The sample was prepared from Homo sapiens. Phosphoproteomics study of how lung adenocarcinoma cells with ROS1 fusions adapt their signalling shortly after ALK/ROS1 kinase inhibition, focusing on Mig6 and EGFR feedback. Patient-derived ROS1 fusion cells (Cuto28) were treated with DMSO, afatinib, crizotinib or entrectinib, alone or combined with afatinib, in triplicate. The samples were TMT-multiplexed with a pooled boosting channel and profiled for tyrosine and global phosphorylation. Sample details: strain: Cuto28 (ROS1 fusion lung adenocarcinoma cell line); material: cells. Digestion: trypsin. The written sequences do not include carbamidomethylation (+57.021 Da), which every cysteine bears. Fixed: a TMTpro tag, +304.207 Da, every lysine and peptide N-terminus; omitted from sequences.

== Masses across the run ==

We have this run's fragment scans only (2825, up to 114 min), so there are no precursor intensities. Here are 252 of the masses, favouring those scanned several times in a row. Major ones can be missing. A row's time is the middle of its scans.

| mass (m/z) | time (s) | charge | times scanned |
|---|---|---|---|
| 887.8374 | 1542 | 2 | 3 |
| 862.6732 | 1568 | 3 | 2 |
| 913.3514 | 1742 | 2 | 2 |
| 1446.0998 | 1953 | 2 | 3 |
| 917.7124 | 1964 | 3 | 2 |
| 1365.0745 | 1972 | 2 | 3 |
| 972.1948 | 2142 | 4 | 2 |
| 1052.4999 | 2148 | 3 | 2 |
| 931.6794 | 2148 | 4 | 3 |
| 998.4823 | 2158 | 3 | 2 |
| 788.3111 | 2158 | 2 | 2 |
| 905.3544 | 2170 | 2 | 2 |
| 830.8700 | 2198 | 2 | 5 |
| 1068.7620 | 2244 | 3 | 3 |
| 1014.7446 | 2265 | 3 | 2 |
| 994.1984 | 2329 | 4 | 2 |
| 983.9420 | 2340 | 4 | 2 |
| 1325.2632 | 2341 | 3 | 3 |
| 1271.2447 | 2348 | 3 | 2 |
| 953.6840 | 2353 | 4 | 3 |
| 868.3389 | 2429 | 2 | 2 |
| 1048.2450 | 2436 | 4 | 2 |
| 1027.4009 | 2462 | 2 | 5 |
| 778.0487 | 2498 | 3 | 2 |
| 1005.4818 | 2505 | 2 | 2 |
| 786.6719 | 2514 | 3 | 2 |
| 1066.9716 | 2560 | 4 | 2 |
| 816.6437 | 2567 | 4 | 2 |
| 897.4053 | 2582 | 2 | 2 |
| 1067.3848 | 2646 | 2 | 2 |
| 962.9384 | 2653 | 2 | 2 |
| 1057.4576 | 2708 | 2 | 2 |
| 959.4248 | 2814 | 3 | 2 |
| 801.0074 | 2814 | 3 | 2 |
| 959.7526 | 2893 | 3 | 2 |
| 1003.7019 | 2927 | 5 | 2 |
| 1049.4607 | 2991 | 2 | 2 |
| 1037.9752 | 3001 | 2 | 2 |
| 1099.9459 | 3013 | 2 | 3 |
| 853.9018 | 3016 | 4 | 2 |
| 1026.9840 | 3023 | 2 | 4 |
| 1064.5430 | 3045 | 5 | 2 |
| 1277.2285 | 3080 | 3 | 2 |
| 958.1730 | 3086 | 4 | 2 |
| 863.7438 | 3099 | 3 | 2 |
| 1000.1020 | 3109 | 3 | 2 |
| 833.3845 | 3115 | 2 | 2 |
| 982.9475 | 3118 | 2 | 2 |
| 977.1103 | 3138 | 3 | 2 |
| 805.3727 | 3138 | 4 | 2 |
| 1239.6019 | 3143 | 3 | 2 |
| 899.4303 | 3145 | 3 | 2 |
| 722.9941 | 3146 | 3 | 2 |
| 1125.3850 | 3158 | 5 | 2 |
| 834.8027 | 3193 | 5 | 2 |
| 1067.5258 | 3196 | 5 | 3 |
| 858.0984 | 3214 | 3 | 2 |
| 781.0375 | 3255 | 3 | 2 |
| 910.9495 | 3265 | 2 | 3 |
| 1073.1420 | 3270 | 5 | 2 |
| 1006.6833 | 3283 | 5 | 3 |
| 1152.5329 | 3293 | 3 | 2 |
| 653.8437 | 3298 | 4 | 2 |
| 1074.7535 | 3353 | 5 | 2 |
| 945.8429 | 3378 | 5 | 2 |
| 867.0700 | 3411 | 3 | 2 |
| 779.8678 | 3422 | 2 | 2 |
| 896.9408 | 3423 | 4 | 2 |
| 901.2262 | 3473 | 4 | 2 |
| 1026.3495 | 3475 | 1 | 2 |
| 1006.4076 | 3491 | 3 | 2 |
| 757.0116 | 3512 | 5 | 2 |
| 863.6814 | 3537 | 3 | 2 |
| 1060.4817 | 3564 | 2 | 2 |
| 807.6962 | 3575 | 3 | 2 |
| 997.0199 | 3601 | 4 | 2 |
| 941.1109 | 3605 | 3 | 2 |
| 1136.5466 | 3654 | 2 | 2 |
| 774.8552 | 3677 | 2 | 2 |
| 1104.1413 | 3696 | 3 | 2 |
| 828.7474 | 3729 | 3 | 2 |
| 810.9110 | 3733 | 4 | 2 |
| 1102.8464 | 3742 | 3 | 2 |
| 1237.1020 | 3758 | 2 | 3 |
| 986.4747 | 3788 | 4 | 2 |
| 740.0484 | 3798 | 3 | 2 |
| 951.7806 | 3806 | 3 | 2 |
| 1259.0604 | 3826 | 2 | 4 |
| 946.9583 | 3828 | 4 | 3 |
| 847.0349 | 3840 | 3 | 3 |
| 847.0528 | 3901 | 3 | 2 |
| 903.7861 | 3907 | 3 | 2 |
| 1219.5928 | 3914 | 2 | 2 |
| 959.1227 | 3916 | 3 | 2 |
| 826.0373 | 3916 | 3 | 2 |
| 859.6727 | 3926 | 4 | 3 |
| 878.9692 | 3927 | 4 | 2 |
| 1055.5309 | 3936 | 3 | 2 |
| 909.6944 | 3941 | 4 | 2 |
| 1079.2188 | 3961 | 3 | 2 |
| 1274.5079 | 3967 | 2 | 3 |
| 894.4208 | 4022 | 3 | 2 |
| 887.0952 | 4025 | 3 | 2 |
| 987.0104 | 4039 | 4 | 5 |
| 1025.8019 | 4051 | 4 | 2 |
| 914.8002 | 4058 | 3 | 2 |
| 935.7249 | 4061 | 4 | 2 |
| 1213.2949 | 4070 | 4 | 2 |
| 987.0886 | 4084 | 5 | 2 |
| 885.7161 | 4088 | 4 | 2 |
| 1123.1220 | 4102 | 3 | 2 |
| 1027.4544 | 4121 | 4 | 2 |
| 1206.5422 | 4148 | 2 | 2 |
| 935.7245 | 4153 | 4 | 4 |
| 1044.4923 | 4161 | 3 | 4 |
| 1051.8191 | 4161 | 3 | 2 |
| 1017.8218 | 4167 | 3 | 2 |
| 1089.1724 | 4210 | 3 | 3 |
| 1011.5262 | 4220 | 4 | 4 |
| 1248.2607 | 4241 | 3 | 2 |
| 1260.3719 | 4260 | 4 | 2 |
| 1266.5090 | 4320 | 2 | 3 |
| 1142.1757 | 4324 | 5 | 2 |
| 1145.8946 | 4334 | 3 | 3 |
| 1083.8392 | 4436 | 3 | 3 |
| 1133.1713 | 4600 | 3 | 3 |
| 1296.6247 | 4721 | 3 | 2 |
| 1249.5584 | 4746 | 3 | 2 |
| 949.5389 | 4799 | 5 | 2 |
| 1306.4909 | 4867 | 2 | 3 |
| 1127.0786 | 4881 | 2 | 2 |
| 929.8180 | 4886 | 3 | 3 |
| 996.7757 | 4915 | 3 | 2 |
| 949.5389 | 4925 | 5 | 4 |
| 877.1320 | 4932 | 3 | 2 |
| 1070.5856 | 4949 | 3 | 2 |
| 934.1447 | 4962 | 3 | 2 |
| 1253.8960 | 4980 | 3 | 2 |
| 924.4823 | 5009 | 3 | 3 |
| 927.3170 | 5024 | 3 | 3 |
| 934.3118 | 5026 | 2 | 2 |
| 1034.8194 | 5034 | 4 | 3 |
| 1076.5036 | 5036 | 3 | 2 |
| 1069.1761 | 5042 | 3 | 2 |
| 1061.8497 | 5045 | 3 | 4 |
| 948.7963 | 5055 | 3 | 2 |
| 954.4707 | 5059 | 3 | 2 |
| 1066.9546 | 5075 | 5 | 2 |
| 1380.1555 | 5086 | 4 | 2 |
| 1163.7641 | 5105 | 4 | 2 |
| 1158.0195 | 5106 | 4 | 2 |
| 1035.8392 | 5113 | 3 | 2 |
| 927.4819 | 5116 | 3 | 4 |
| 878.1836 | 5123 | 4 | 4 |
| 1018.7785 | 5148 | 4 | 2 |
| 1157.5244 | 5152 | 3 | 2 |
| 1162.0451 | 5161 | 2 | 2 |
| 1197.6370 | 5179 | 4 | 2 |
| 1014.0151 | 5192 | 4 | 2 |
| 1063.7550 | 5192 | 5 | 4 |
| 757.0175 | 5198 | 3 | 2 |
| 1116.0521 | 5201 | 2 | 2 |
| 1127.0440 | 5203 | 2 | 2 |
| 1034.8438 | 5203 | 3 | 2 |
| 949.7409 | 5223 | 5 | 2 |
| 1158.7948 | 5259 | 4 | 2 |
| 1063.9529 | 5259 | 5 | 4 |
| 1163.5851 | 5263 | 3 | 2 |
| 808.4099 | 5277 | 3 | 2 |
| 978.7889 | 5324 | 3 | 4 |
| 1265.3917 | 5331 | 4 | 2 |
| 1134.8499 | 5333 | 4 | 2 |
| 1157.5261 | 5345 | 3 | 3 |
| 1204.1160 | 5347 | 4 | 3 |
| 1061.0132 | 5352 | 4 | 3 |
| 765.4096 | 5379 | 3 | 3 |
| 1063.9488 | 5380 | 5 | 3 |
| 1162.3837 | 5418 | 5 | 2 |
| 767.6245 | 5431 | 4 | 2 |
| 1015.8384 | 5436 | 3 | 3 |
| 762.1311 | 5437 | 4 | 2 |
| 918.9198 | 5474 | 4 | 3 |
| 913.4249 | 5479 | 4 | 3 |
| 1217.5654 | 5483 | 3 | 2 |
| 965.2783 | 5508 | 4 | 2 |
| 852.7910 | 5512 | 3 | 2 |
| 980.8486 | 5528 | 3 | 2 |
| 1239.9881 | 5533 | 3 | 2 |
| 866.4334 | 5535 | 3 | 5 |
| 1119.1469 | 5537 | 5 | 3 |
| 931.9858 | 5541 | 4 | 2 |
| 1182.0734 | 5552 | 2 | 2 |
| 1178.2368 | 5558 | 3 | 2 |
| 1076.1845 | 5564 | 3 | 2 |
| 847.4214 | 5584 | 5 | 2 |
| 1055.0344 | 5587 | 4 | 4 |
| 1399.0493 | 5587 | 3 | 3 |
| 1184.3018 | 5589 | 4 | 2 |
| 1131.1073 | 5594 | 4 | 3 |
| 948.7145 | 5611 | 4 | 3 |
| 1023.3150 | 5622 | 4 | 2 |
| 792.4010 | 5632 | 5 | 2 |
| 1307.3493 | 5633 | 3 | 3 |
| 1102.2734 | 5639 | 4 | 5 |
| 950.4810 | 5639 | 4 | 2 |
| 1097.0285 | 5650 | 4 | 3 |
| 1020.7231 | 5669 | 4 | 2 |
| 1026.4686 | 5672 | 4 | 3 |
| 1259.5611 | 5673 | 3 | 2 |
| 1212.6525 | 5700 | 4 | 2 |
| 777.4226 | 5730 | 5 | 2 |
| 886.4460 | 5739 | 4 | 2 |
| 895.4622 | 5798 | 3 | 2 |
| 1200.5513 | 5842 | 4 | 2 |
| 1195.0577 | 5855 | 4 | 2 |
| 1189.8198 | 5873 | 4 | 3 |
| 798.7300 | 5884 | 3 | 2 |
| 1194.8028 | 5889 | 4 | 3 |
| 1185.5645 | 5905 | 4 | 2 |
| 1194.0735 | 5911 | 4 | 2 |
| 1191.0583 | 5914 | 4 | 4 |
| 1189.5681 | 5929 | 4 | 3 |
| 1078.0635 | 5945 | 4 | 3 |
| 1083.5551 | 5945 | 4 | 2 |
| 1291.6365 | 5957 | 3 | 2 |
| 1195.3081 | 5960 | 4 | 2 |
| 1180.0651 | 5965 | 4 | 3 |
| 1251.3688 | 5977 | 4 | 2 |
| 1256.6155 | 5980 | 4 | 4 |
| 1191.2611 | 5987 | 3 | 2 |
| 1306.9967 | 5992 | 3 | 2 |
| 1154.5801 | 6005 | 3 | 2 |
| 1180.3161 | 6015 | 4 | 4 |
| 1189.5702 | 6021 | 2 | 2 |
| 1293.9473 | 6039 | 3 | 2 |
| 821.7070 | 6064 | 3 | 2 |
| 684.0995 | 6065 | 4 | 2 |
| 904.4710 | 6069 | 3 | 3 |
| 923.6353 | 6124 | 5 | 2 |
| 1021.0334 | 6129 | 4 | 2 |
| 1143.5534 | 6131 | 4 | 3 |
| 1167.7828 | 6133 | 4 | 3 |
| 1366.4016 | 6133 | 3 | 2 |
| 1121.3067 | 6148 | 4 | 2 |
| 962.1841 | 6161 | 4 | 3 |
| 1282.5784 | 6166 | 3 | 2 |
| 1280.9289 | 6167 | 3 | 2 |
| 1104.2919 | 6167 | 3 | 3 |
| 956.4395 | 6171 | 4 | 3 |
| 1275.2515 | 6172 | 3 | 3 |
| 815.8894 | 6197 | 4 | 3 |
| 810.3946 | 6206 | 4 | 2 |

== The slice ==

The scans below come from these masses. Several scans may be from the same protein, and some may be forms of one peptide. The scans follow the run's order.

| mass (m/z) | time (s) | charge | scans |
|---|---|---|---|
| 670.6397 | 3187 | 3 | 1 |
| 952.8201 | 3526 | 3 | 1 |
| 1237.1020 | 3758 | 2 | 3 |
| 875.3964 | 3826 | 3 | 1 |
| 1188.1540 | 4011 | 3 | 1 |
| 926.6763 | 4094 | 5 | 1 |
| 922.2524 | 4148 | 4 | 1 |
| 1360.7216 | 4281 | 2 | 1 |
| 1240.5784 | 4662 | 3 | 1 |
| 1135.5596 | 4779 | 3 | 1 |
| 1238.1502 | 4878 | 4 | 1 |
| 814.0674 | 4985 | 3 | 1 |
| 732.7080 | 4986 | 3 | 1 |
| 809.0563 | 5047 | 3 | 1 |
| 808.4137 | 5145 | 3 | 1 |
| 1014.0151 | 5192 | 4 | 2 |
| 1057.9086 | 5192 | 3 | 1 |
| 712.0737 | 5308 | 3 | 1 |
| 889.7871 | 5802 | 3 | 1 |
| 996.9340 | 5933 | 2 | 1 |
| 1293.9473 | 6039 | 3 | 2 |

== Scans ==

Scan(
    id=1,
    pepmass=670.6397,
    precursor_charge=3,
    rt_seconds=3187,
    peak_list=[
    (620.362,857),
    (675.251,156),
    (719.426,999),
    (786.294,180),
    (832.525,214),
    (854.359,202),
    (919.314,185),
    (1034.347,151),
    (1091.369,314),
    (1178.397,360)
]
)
Matched peaks: 675.251 y4; 919.314 y6 +DE; 1034.347 y7 +D; 1091.369 y8 +G; 1178.397 y9 +S; 620.362 b3 +SEV; 719.426 b4 +V
Top hit: SEVVLSGDDEEY(+79.97)QR, probability 99%

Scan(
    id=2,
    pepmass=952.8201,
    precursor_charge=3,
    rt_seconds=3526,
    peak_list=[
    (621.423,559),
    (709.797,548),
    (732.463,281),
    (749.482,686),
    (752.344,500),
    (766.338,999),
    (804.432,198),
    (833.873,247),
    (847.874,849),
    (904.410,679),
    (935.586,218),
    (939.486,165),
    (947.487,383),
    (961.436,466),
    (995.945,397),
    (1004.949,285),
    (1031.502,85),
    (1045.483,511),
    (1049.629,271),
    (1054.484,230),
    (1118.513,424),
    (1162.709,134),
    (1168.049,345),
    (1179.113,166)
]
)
Matched peaks: 621.423 y3 +VAK; 749.482 y4 +Q; 935.586 y6 +SV; 1049.629 y7 +N; 1162.709 y8 +L; 804.432 b4; 709.797 b8++; 766.338 b9++ +I; 847.874 b10++ +Y; 904.410 b11++ +L; 961.436 b12++ +N; 1004.949 b13++ +S; 1054.484 b14++ +V; 1118.513 b15++ +Q; 1168.049 b16++ +V; 732.463 y4-NH3; 995.945 b13-H2O++; 1045.483 b14-H2O++
Top hit: HFTNPY(+79.97)CNIYLNSVQVAK, probability 99%

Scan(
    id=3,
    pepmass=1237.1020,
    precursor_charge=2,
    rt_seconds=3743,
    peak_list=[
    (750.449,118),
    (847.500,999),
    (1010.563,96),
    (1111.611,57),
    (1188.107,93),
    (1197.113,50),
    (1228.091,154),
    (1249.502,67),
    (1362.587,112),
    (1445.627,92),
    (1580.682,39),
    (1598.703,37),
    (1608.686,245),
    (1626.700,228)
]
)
Matched peaks: 750.449 y4; 847.500 y5 +P; 1010.563 y6 +Y; 1111.611 y7 +T; 1249.502 b8; 1362.587 b9 +I; 1626.700 b11 +TY; 1445.627 b10-H2O; 1608.686 b11-H2O; 1598.703 a11; 1188.107 p-H3PO4++; 1228.091 p-H2O++
Top hit: GQESEY(+79.97)GNITYPPAMK, probability 90%

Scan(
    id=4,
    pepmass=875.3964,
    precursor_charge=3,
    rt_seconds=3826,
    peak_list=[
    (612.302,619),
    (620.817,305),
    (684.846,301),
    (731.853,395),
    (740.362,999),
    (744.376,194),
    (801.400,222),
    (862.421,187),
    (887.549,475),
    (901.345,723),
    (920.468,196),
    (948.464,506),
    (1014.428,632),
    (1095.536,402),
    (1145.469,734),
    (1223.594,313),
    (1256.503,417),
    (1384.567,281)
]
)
Matched peaks: 901.345 y7; 1014.428 y8 +I; 1145.469 y9 +M; 744.376 b4; 801.400 b5 +G; 948.464 b6 +F; 1095.536 b7 +F; 1223.594 b8 +Q; 612.302 b8++; 740.362 b10++ +QQ; 862.421 b12++ +MI; 1256.503 y10-NH3; 1384.567 y11-NH3; 731.853 b10-NH3++; 920.468 a6
Top hit: HGMNGFFQQQMIY(+79.97)DSPPSR, probability 90%

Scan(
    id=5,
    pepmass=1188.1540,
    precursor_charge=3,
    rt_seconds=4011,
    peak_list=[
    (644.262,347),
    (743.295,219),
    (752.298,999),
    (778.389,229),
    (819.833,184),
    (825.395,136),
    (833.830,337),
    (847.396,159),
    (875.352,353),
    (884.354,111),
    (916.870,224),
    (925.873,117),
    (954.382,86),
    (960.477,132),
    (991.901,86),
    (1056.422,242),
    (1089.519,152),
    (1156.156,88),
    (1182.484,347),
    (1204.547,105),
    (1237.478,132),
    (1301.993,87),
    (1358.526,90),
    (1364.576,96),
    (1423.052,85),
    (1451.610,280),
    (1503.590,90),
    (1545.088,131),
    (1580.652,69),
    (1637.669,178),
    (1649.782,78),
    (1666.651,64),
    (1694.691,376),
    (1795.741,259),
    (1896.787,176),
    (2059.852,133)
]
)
Matched peaks: 847.396 y6; 960.477 y7 +L; 1089.519 y8 +E; 1204.547 y9 +D; 1364.576 y10 +C; 1451.610 y11 +S; 1580.652 y12 +E; 1637.669 y13 +G; 1694.691 y14 +G; 1795.741 y15 +T; 1896.787 y16 +T; 2059.852 y17 +Y; 778.389 b4; 644.262 b7++ +HY(+79.97)E; 1503.590 b9 +TD; 752.298 b9++; 1666.651 b10 +Y; 833.830 b10++; 884.354 b11++ +T; 991.901 b14++ +TGG; 1056.422 b15++ +E; 1301.993 b19++; 1358.526 b20++ +L; 1423.052 b21++ +E; 1545.088 b23++ +ED; 743.295 b9-H2O++; 875.352 b11-H2O++; 925.873 b12-H2O++; 954.382 b13-H2O++; 1182.484 p-NH3+++
Top hit: TEQDHY(+79.97)ETDYTTGGESCDELEEDWIR, probability 99%

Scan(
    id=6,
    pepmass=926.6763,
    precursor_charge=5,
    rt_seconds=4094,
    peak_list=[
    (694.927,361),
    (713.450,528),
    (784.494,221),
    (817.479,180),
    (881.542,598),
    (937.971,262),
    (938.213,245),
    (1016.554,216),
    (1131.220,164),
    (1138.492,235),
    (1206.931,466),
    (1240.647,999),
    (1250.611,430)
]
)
Matched peaks: 713.450 y3 +YVK; 784.494 y4 +A; 881.542 y5 +P; 694.927 b7++; 817.479 b10++ +SAS; 1016.554 b14++; 1240.647 b18++
Top hit: RKPSVPDSASPADDSFVDPGERLY(+79.97)DLNMPAYVK, probability 60%

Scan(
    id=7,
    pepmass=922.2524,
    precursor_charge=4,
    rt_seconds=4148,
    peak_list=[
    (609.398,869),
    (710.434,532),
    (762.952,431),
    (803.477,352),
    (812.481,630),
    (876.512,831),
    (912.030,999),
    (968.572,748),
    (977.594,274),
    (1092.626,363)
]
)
Matched peaks: 710.434 y4; 977.594 y7 +GPL; 1092.626 y8 +D; 762.952 b8++; 812.481 b9++ +V; 876.512 b10++ +Q; 912.030 b11++ +A; 968.572 b12++ +L; 803.477 b9-H2O++
Top hit: KLQESTQTVQALQY(+79.97)STVDGPLTASK, probability 85%

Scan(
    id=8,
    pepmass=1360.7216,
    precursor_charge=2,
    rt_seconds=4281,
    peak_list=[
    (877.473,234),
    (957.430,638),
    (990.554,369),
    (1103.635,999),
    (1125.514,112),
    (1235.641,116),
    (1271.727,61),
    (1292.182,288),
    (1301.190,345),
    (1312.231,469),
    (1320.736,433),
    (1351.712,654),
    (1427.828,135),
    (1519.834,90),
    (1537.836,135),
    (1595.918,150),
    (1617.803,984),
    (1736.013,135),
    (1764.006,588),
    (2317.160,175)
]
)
Matched peaks: 957.430 y8; 1125.514 y10 +PA; 1617.803 y15; 2317.160 y22; 877.473 b6; 990.554 b7 +L; 1103.635 b8 +I; 1271.727 b10 +PA; 1427.828 b11 +R; 1595.918 b13 +PA; 1764.006 b15 +PA; 1301.190 b22++; 1235.641 b21-H2O++; 1292.182 b22-H2O++; 1736.013 a15; 1351.712 p-H2O++
Top hit: VSSQGNLIPARPAPAPPLY(+79.97)SSLT, probability 85%

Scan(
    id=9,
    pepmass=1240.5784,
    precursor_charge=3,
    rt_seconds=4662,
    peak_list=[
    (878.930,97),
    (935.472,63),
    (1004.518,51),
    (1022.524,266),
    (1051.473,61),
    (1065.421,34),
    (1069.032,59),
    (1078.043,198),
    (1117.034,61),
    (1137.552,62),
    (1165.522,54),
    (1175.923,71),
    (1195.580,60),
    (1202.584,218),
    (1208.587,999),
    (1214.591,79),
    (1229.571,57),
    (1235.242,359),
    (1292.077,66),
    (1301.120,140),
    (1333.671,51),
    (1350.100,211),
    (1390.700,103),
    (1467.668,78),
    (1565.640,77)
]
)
Matched peaks: 1022.524 y6; 1137.552 y7 +D; 1333.671 y9 +PV; 1390.700 y10 +G; 878.930 y13++ +HTQ; 935.472 y14++ +L; 1078.043 y17++ +GEV; 1214.591 y20++ +SAD; 1065.421 b5; 1565.640 b10; 1165.522 b17++; 1292.077 b20++ +GPV; 1004.518 y6-H2O; 1069.032 y17-H2O++
Top hit: WDSY(+79.97)ENLSADGEVLHTQGPVDGSLY(+79.97)AK, probability 65%; WDS(+79.97)YENLSADGEVLHTQGPVDGSLY(+79.97)AK, probability 25%

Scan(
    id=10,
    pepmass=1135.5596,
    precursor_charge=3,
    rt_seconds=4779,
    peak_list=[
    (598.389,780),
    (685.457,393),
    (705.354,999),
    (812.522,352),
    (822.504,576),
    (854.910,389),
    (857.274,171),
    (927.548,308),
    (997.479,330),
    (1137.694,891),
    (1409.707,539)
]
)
Matched peaks: 598.389 y2 +FK; 812.522 y4 +TI; 927.548 y5 +D; 1137.694 y7 +PI; 997.479 y14++; 685.457 b4; 1409.707 b10; 705.354 b10++; 854.910 b13++ +PSD
Top hit: VPLAHPEDMDPSDNY(+79.97)AEPIDTIFK picked at isotope +2, probability 85%

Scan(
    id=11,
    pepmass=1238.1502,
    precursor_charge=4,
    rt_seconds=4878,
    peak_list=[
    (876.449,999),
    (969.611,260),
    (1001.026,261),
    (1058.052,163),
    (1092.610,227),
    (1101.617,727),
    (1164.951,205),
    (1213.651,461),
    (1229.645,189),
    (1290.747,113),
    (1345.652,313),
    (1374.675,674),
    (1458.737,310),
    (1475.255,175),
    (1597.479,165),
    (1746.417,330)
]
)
Matched peaks: 969.611 y6; 1290.747 y9 +SSF; 1001.026 y15++; 1058.052 y16++ +N; 1374.675 y21++; 1746.417 y25++; 1345.652 b10; 1458.737 b11 +L; 1101.617 b15++; 1475.255 b21++; 1092.610 b15-H2O++; 1213.651 p-H3PO4++++
Top hit: NAGDTLPQEDLPLTKPEMFENPLY(+79.97)GSLSSFPKPAPR, probability 60%

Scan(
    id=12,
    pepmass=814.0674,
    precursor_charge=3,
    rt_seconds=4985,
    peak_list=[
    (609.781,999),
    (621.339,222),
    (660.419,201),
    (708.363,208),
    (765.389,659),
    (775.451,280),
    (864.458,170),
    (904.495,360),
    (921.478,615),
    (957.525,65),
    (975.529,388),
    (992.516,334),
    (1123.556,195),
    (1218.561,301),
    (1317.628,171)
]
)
Matched peaks: 621.339 y5; 708.363 y6 +S; 765.389 y7 +G; 864.458 y8 +V; 921.478 y9 +G; 992.516 y10 +A; 1123.556 y11 +M; 660.419 b3 +EIL; 775.451 b4 +D; 904.495 b5 +E; 975.529 b6 +A; 1218.561 b7 +Y(+79.97); 1317.628 b8 +V; 957.525 b6-H2O
Top hit: EILDEAY(+79.97)VMAGVGSPYVSR, probability 99%

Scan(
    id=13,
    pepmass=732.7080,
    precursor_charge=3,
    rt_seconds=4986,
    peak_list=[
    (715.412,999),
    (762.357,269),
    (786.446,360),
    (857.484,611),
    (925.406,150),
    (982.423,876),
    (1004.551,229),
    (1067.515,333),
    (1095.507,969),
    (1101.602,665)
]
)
Matched peaks: 715.412 y7; 786.446 y8 +A; 857.484 y9 +A; 1004.551 y10 +F; 1101.602 y11 +P; 925.406 b4; 982.423 b5 +G; 1095.507 b6 +I; 1067.515 a6
Top hit: VDY(+79.97)YGIPFAAPTALASR, probability 70%; VDYY(+79.97)GIPFAAPTALASR, probability 20%

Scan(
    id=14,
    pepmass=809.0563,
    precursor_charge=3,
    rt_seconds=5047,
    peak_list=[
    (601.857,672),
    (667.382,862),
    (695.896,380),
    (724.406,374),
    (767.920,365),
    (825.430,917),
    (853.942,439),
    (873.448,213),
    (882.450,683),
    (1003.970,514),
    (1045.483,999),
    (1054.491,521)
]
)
Matched peaks: 601.857 b5++; 667.382 b6++ +M; 695.896 b7++ +G; 724.406 b8++ +G; 767.920 b9++ +S; 825.430 b10++ +D; 853.942 b11++ +G; 882.450 b12++ +G; 1003.970 b13++ +Y(+79.97); 1054.491 b14++ +T; 873.448 b12-H2O++; 1045.483 b14-H2O++
Top hit: KGNFFMGGSDGGY(+79.97)TIW, probability 90%

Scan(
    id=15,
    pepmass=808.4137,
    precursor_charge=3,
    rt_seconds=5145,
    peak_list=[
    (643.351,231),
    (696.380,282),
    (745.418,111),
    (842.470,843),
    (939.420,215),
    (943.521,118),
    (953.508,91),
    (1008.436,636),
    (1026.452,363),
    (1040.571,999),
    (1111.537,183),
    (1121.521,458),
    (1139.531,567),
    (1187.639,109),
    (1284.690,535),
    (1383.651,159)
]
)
Matched peaks: 745.418 y7; 842.470 y8 +P; 943.521 y9 +T; 1040.571 y10 +P; 1187.639 y11 +F; 1284.690 y12 +P; 939.420 b4; 1026.452 b5 +S; 1139.531 b6 +I; 1383.651 b8 +PF; 1008.436 b5-H2O; 1121.521 b6-H2O; 1111.537 a6
Top hit: LDY(+79.97)YSIPFPTPTTPLTGR, probability 55%; LDYY(+79.97)SIPFPTPTTPLTGR, probability 35%

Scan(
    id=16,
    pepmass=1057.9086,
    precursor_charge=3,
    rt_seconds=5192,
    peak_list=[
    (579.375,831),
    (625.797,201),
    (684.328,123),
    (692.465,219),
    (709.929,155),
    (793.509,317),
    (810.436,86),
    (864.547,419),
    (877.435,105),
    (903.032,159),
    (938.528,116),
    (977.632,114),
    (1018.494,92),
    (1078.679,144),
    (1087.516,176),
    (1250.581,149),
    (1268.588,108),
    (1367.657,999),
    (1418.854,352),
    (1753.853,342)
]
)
Matched peaks: none
Top hit: not identified

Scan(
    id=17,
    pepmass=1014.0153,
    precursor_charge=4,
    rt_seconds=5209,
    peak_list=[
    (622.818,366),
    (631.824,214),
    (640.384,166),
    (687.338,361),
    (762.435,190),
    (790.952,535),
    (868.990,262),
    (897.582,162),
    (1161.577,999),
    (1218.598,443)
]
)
Matched peaks: 897.582 y5; 640.384 y9++; 762.435 y11++ +PF; 790.952 y12++ +G; 868.990 y14++ +GV; 1218.598 y19++; 1161.577 b9
Top hit: APPCSGSSITEIINPNY(+79.97)MGVGPFGPPMPLHVK, probability 55%

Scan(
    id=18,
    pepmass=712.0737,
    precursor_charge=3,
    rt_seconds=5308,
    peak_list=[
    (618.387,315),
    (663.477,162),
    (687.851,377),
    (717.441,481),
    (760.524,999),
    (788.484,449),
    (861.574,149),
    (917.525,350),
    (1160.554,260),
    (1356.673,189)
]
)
Matched peaks: 663.477 y3 +VLK; 760.524 y4 +P; 861.574 y5 +T; 717.441 b4; 788.484 b5 +A; 917.525 b6 +E; 1160.554 b7 +Y(+79.97); 1356.673 b9-H2O
Top hit: ALEVAEY(+79.97)LTPVLK, probability 99%

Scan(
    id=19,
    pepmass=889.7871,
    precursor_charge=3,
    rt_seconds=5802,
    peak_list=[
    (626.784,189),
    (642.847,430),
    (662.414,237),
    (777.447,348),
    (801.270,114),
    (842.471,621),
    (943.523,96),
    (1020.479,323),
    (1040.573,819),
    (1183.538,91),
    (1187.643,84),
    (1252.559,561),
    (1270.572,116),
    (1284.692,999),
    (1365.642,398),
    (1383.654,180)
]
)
Matched peaks: 842.471 y8; 943.523 y9 +T; 1040.573 y10 +P; 1187.643 y11 +F; 1284.692 y12 +P; 642.847 y12++; 662.414 b3 +FPL; 777.447 b4 +D; 1020.479 b5 +Y(+79.97); 1183.538 b6 +Y; 1270.572 b7 +S; 1383.654 b8 +I; 1252.559 b7-H2O; 1365.642 b8-H2O
Top hit: FPLDY(+79.97)YSIPFPTPTTPLTGR, probability 95%

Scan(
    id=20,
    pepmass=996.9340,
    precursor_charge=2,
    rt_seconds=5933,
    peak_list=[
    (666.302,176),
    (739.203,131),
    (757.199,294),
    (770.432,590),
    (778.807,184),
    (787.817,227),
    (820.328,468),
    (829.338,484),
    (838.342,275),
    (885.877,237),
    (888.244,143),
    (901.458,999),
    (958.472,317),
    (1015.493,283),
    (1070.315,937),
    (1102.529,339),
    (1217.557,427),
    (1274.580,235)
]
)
Matched peaks: 901.458 b5; 958.472 b6 +G; 1015.493 b7 +G; 1102.529 b8 +S; 1217.557 b9 +D; 1274.580 b10 +G
Top hit: GNFFMGGSDGGY(+79.97)TIW, probability 90%

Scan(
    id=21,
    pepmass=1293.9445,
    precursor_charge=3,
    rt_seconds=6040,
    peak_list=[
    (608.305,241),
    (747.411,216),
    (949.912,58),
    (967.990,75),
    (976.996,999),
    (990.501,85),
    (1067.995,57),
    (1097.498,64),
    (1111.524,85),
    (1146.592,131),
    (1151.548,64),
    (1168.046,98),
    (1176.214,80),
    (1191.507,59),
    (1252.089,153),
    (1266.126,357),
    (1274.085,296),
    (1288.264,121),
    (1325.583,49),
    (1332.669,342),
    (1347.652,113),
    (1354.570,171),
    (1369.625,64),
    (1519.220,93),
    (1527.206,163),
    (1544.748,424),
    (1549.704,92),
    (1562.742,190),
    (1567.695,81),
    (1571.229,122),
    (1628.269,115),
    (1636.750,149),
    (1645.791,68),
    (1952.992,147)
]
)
Matched peaks: none
Top hit: no peptide assigned

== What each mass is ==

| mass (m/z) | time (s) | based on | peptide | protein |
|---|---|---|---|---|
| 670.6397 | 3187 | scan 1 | SEVVLSGDDEEY(+79.97)QR | AHNAK |
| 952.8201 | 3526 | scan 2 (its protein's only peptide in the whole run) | HFTNPY(+79.97)CNIYLNSVQVAK | RASA1 (rests on one peptide) |
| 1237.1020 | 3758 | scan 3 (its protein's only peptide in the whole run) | GQESEY(+79.97)GNITYPPAMK | PTPN6 (rests on one peptide) |
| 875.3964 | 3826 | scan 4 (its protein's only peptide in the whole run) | HGMNGFFQQQMIY(+79.97)DSPPSR | GAB1 (rests on one peptide) |
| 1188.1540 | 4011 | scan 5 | TEQDHY(+79.97)ETDYTTGGESCDELEEDWIR | OCLN |
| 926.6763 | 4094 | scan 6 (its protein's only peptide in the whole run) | RKPSVPDSASPADDSFVDPGERLY(+79.97)DLNMPAYVK (uncertain) | NCK1, if the peptide is right (rests on one peptide) |
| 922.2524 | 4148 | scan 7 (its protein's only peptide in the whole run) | KLQESTQTVQALQY(+79.97)STVDGPLTASK | CDC42BPA (rests on one peptide) |
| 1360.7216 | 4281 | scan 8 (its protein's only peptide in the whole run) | VSSQGNLIPARPAPAPPLY(+79.97)SSLT | ADAM9 (rests on one peptide) |
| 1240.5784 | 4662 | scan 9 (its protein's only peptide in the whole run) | WDSY(+79.97)ENLSADGEVLHTQGPVDGSLY(+79.97)AK (site uncertain) | TNS3 (rests on one peptide) |
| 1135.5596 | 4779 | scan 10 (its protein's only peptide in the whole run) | VPLAHPEDMDPSDNY(+79.97)AEPIDTIFK picked at isotope +2 | ARHGAP5 (rests on one peptide) |
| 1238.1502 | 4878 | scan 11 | NAGDTLPQEDLPLTKPEMFENPLY(+79.97)GSLSSFPKPAPR (uncertain) | INPP5D, if the peptide is right |
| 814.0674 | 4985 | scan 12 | EILDEAY(+79.97)VMAGVGSPYVSR | ERBB2 |
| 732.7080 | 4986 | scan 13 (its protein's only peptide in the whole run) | VDY(+79.97)YGIPFAAPTALASR (site uncertain) | UBAP2 (rests on one peptide) |
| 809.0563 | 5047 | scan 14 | KGNFFMGGSDGGY(+79.97)TIW | DAZAP2 |
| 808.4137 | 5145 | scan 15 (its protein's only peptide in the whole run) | LDY(+79.97)YSIPFPTPTTPLTGR (site uncertain) | UBAP2L (rests on one peptide) |
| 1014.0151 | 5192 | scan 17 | APPCSGSSITEIINPNY(+79.97)MGVGPFGPPMPLHVK (uncertain) | INPP5D, if the peptide is right |
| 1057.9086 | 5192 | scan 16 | no label | - |
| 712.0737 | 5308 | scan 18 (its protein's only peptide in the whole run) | ALEVAEY(+79.97)LTPVLK | ATG3 (rests on one peptide) |
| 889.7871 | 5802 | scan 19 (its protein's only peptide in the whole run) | FPLDY(+79.97)YSIPFPTPTTPLTGR | UBAP2L (rests on one peptide) |
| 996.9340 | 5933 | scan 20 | GNFFMGGSDGGY(+79.97)TIW | DAZAP2 |
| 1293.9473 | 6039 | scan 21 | no label | - |

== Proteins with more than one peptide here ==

- Scans 14 and 20: 2 peptides of DAZ-associated protein 2 (DAZAP2, Q15038). These scans cover residues 153-168 of its 168 residues.
- Scans 15 and 19: 2 peptides of Ubiquitin-associated protein 2-like (UBAP2L, Q14157). These scans cover residues 830-849 of its 1087 residues.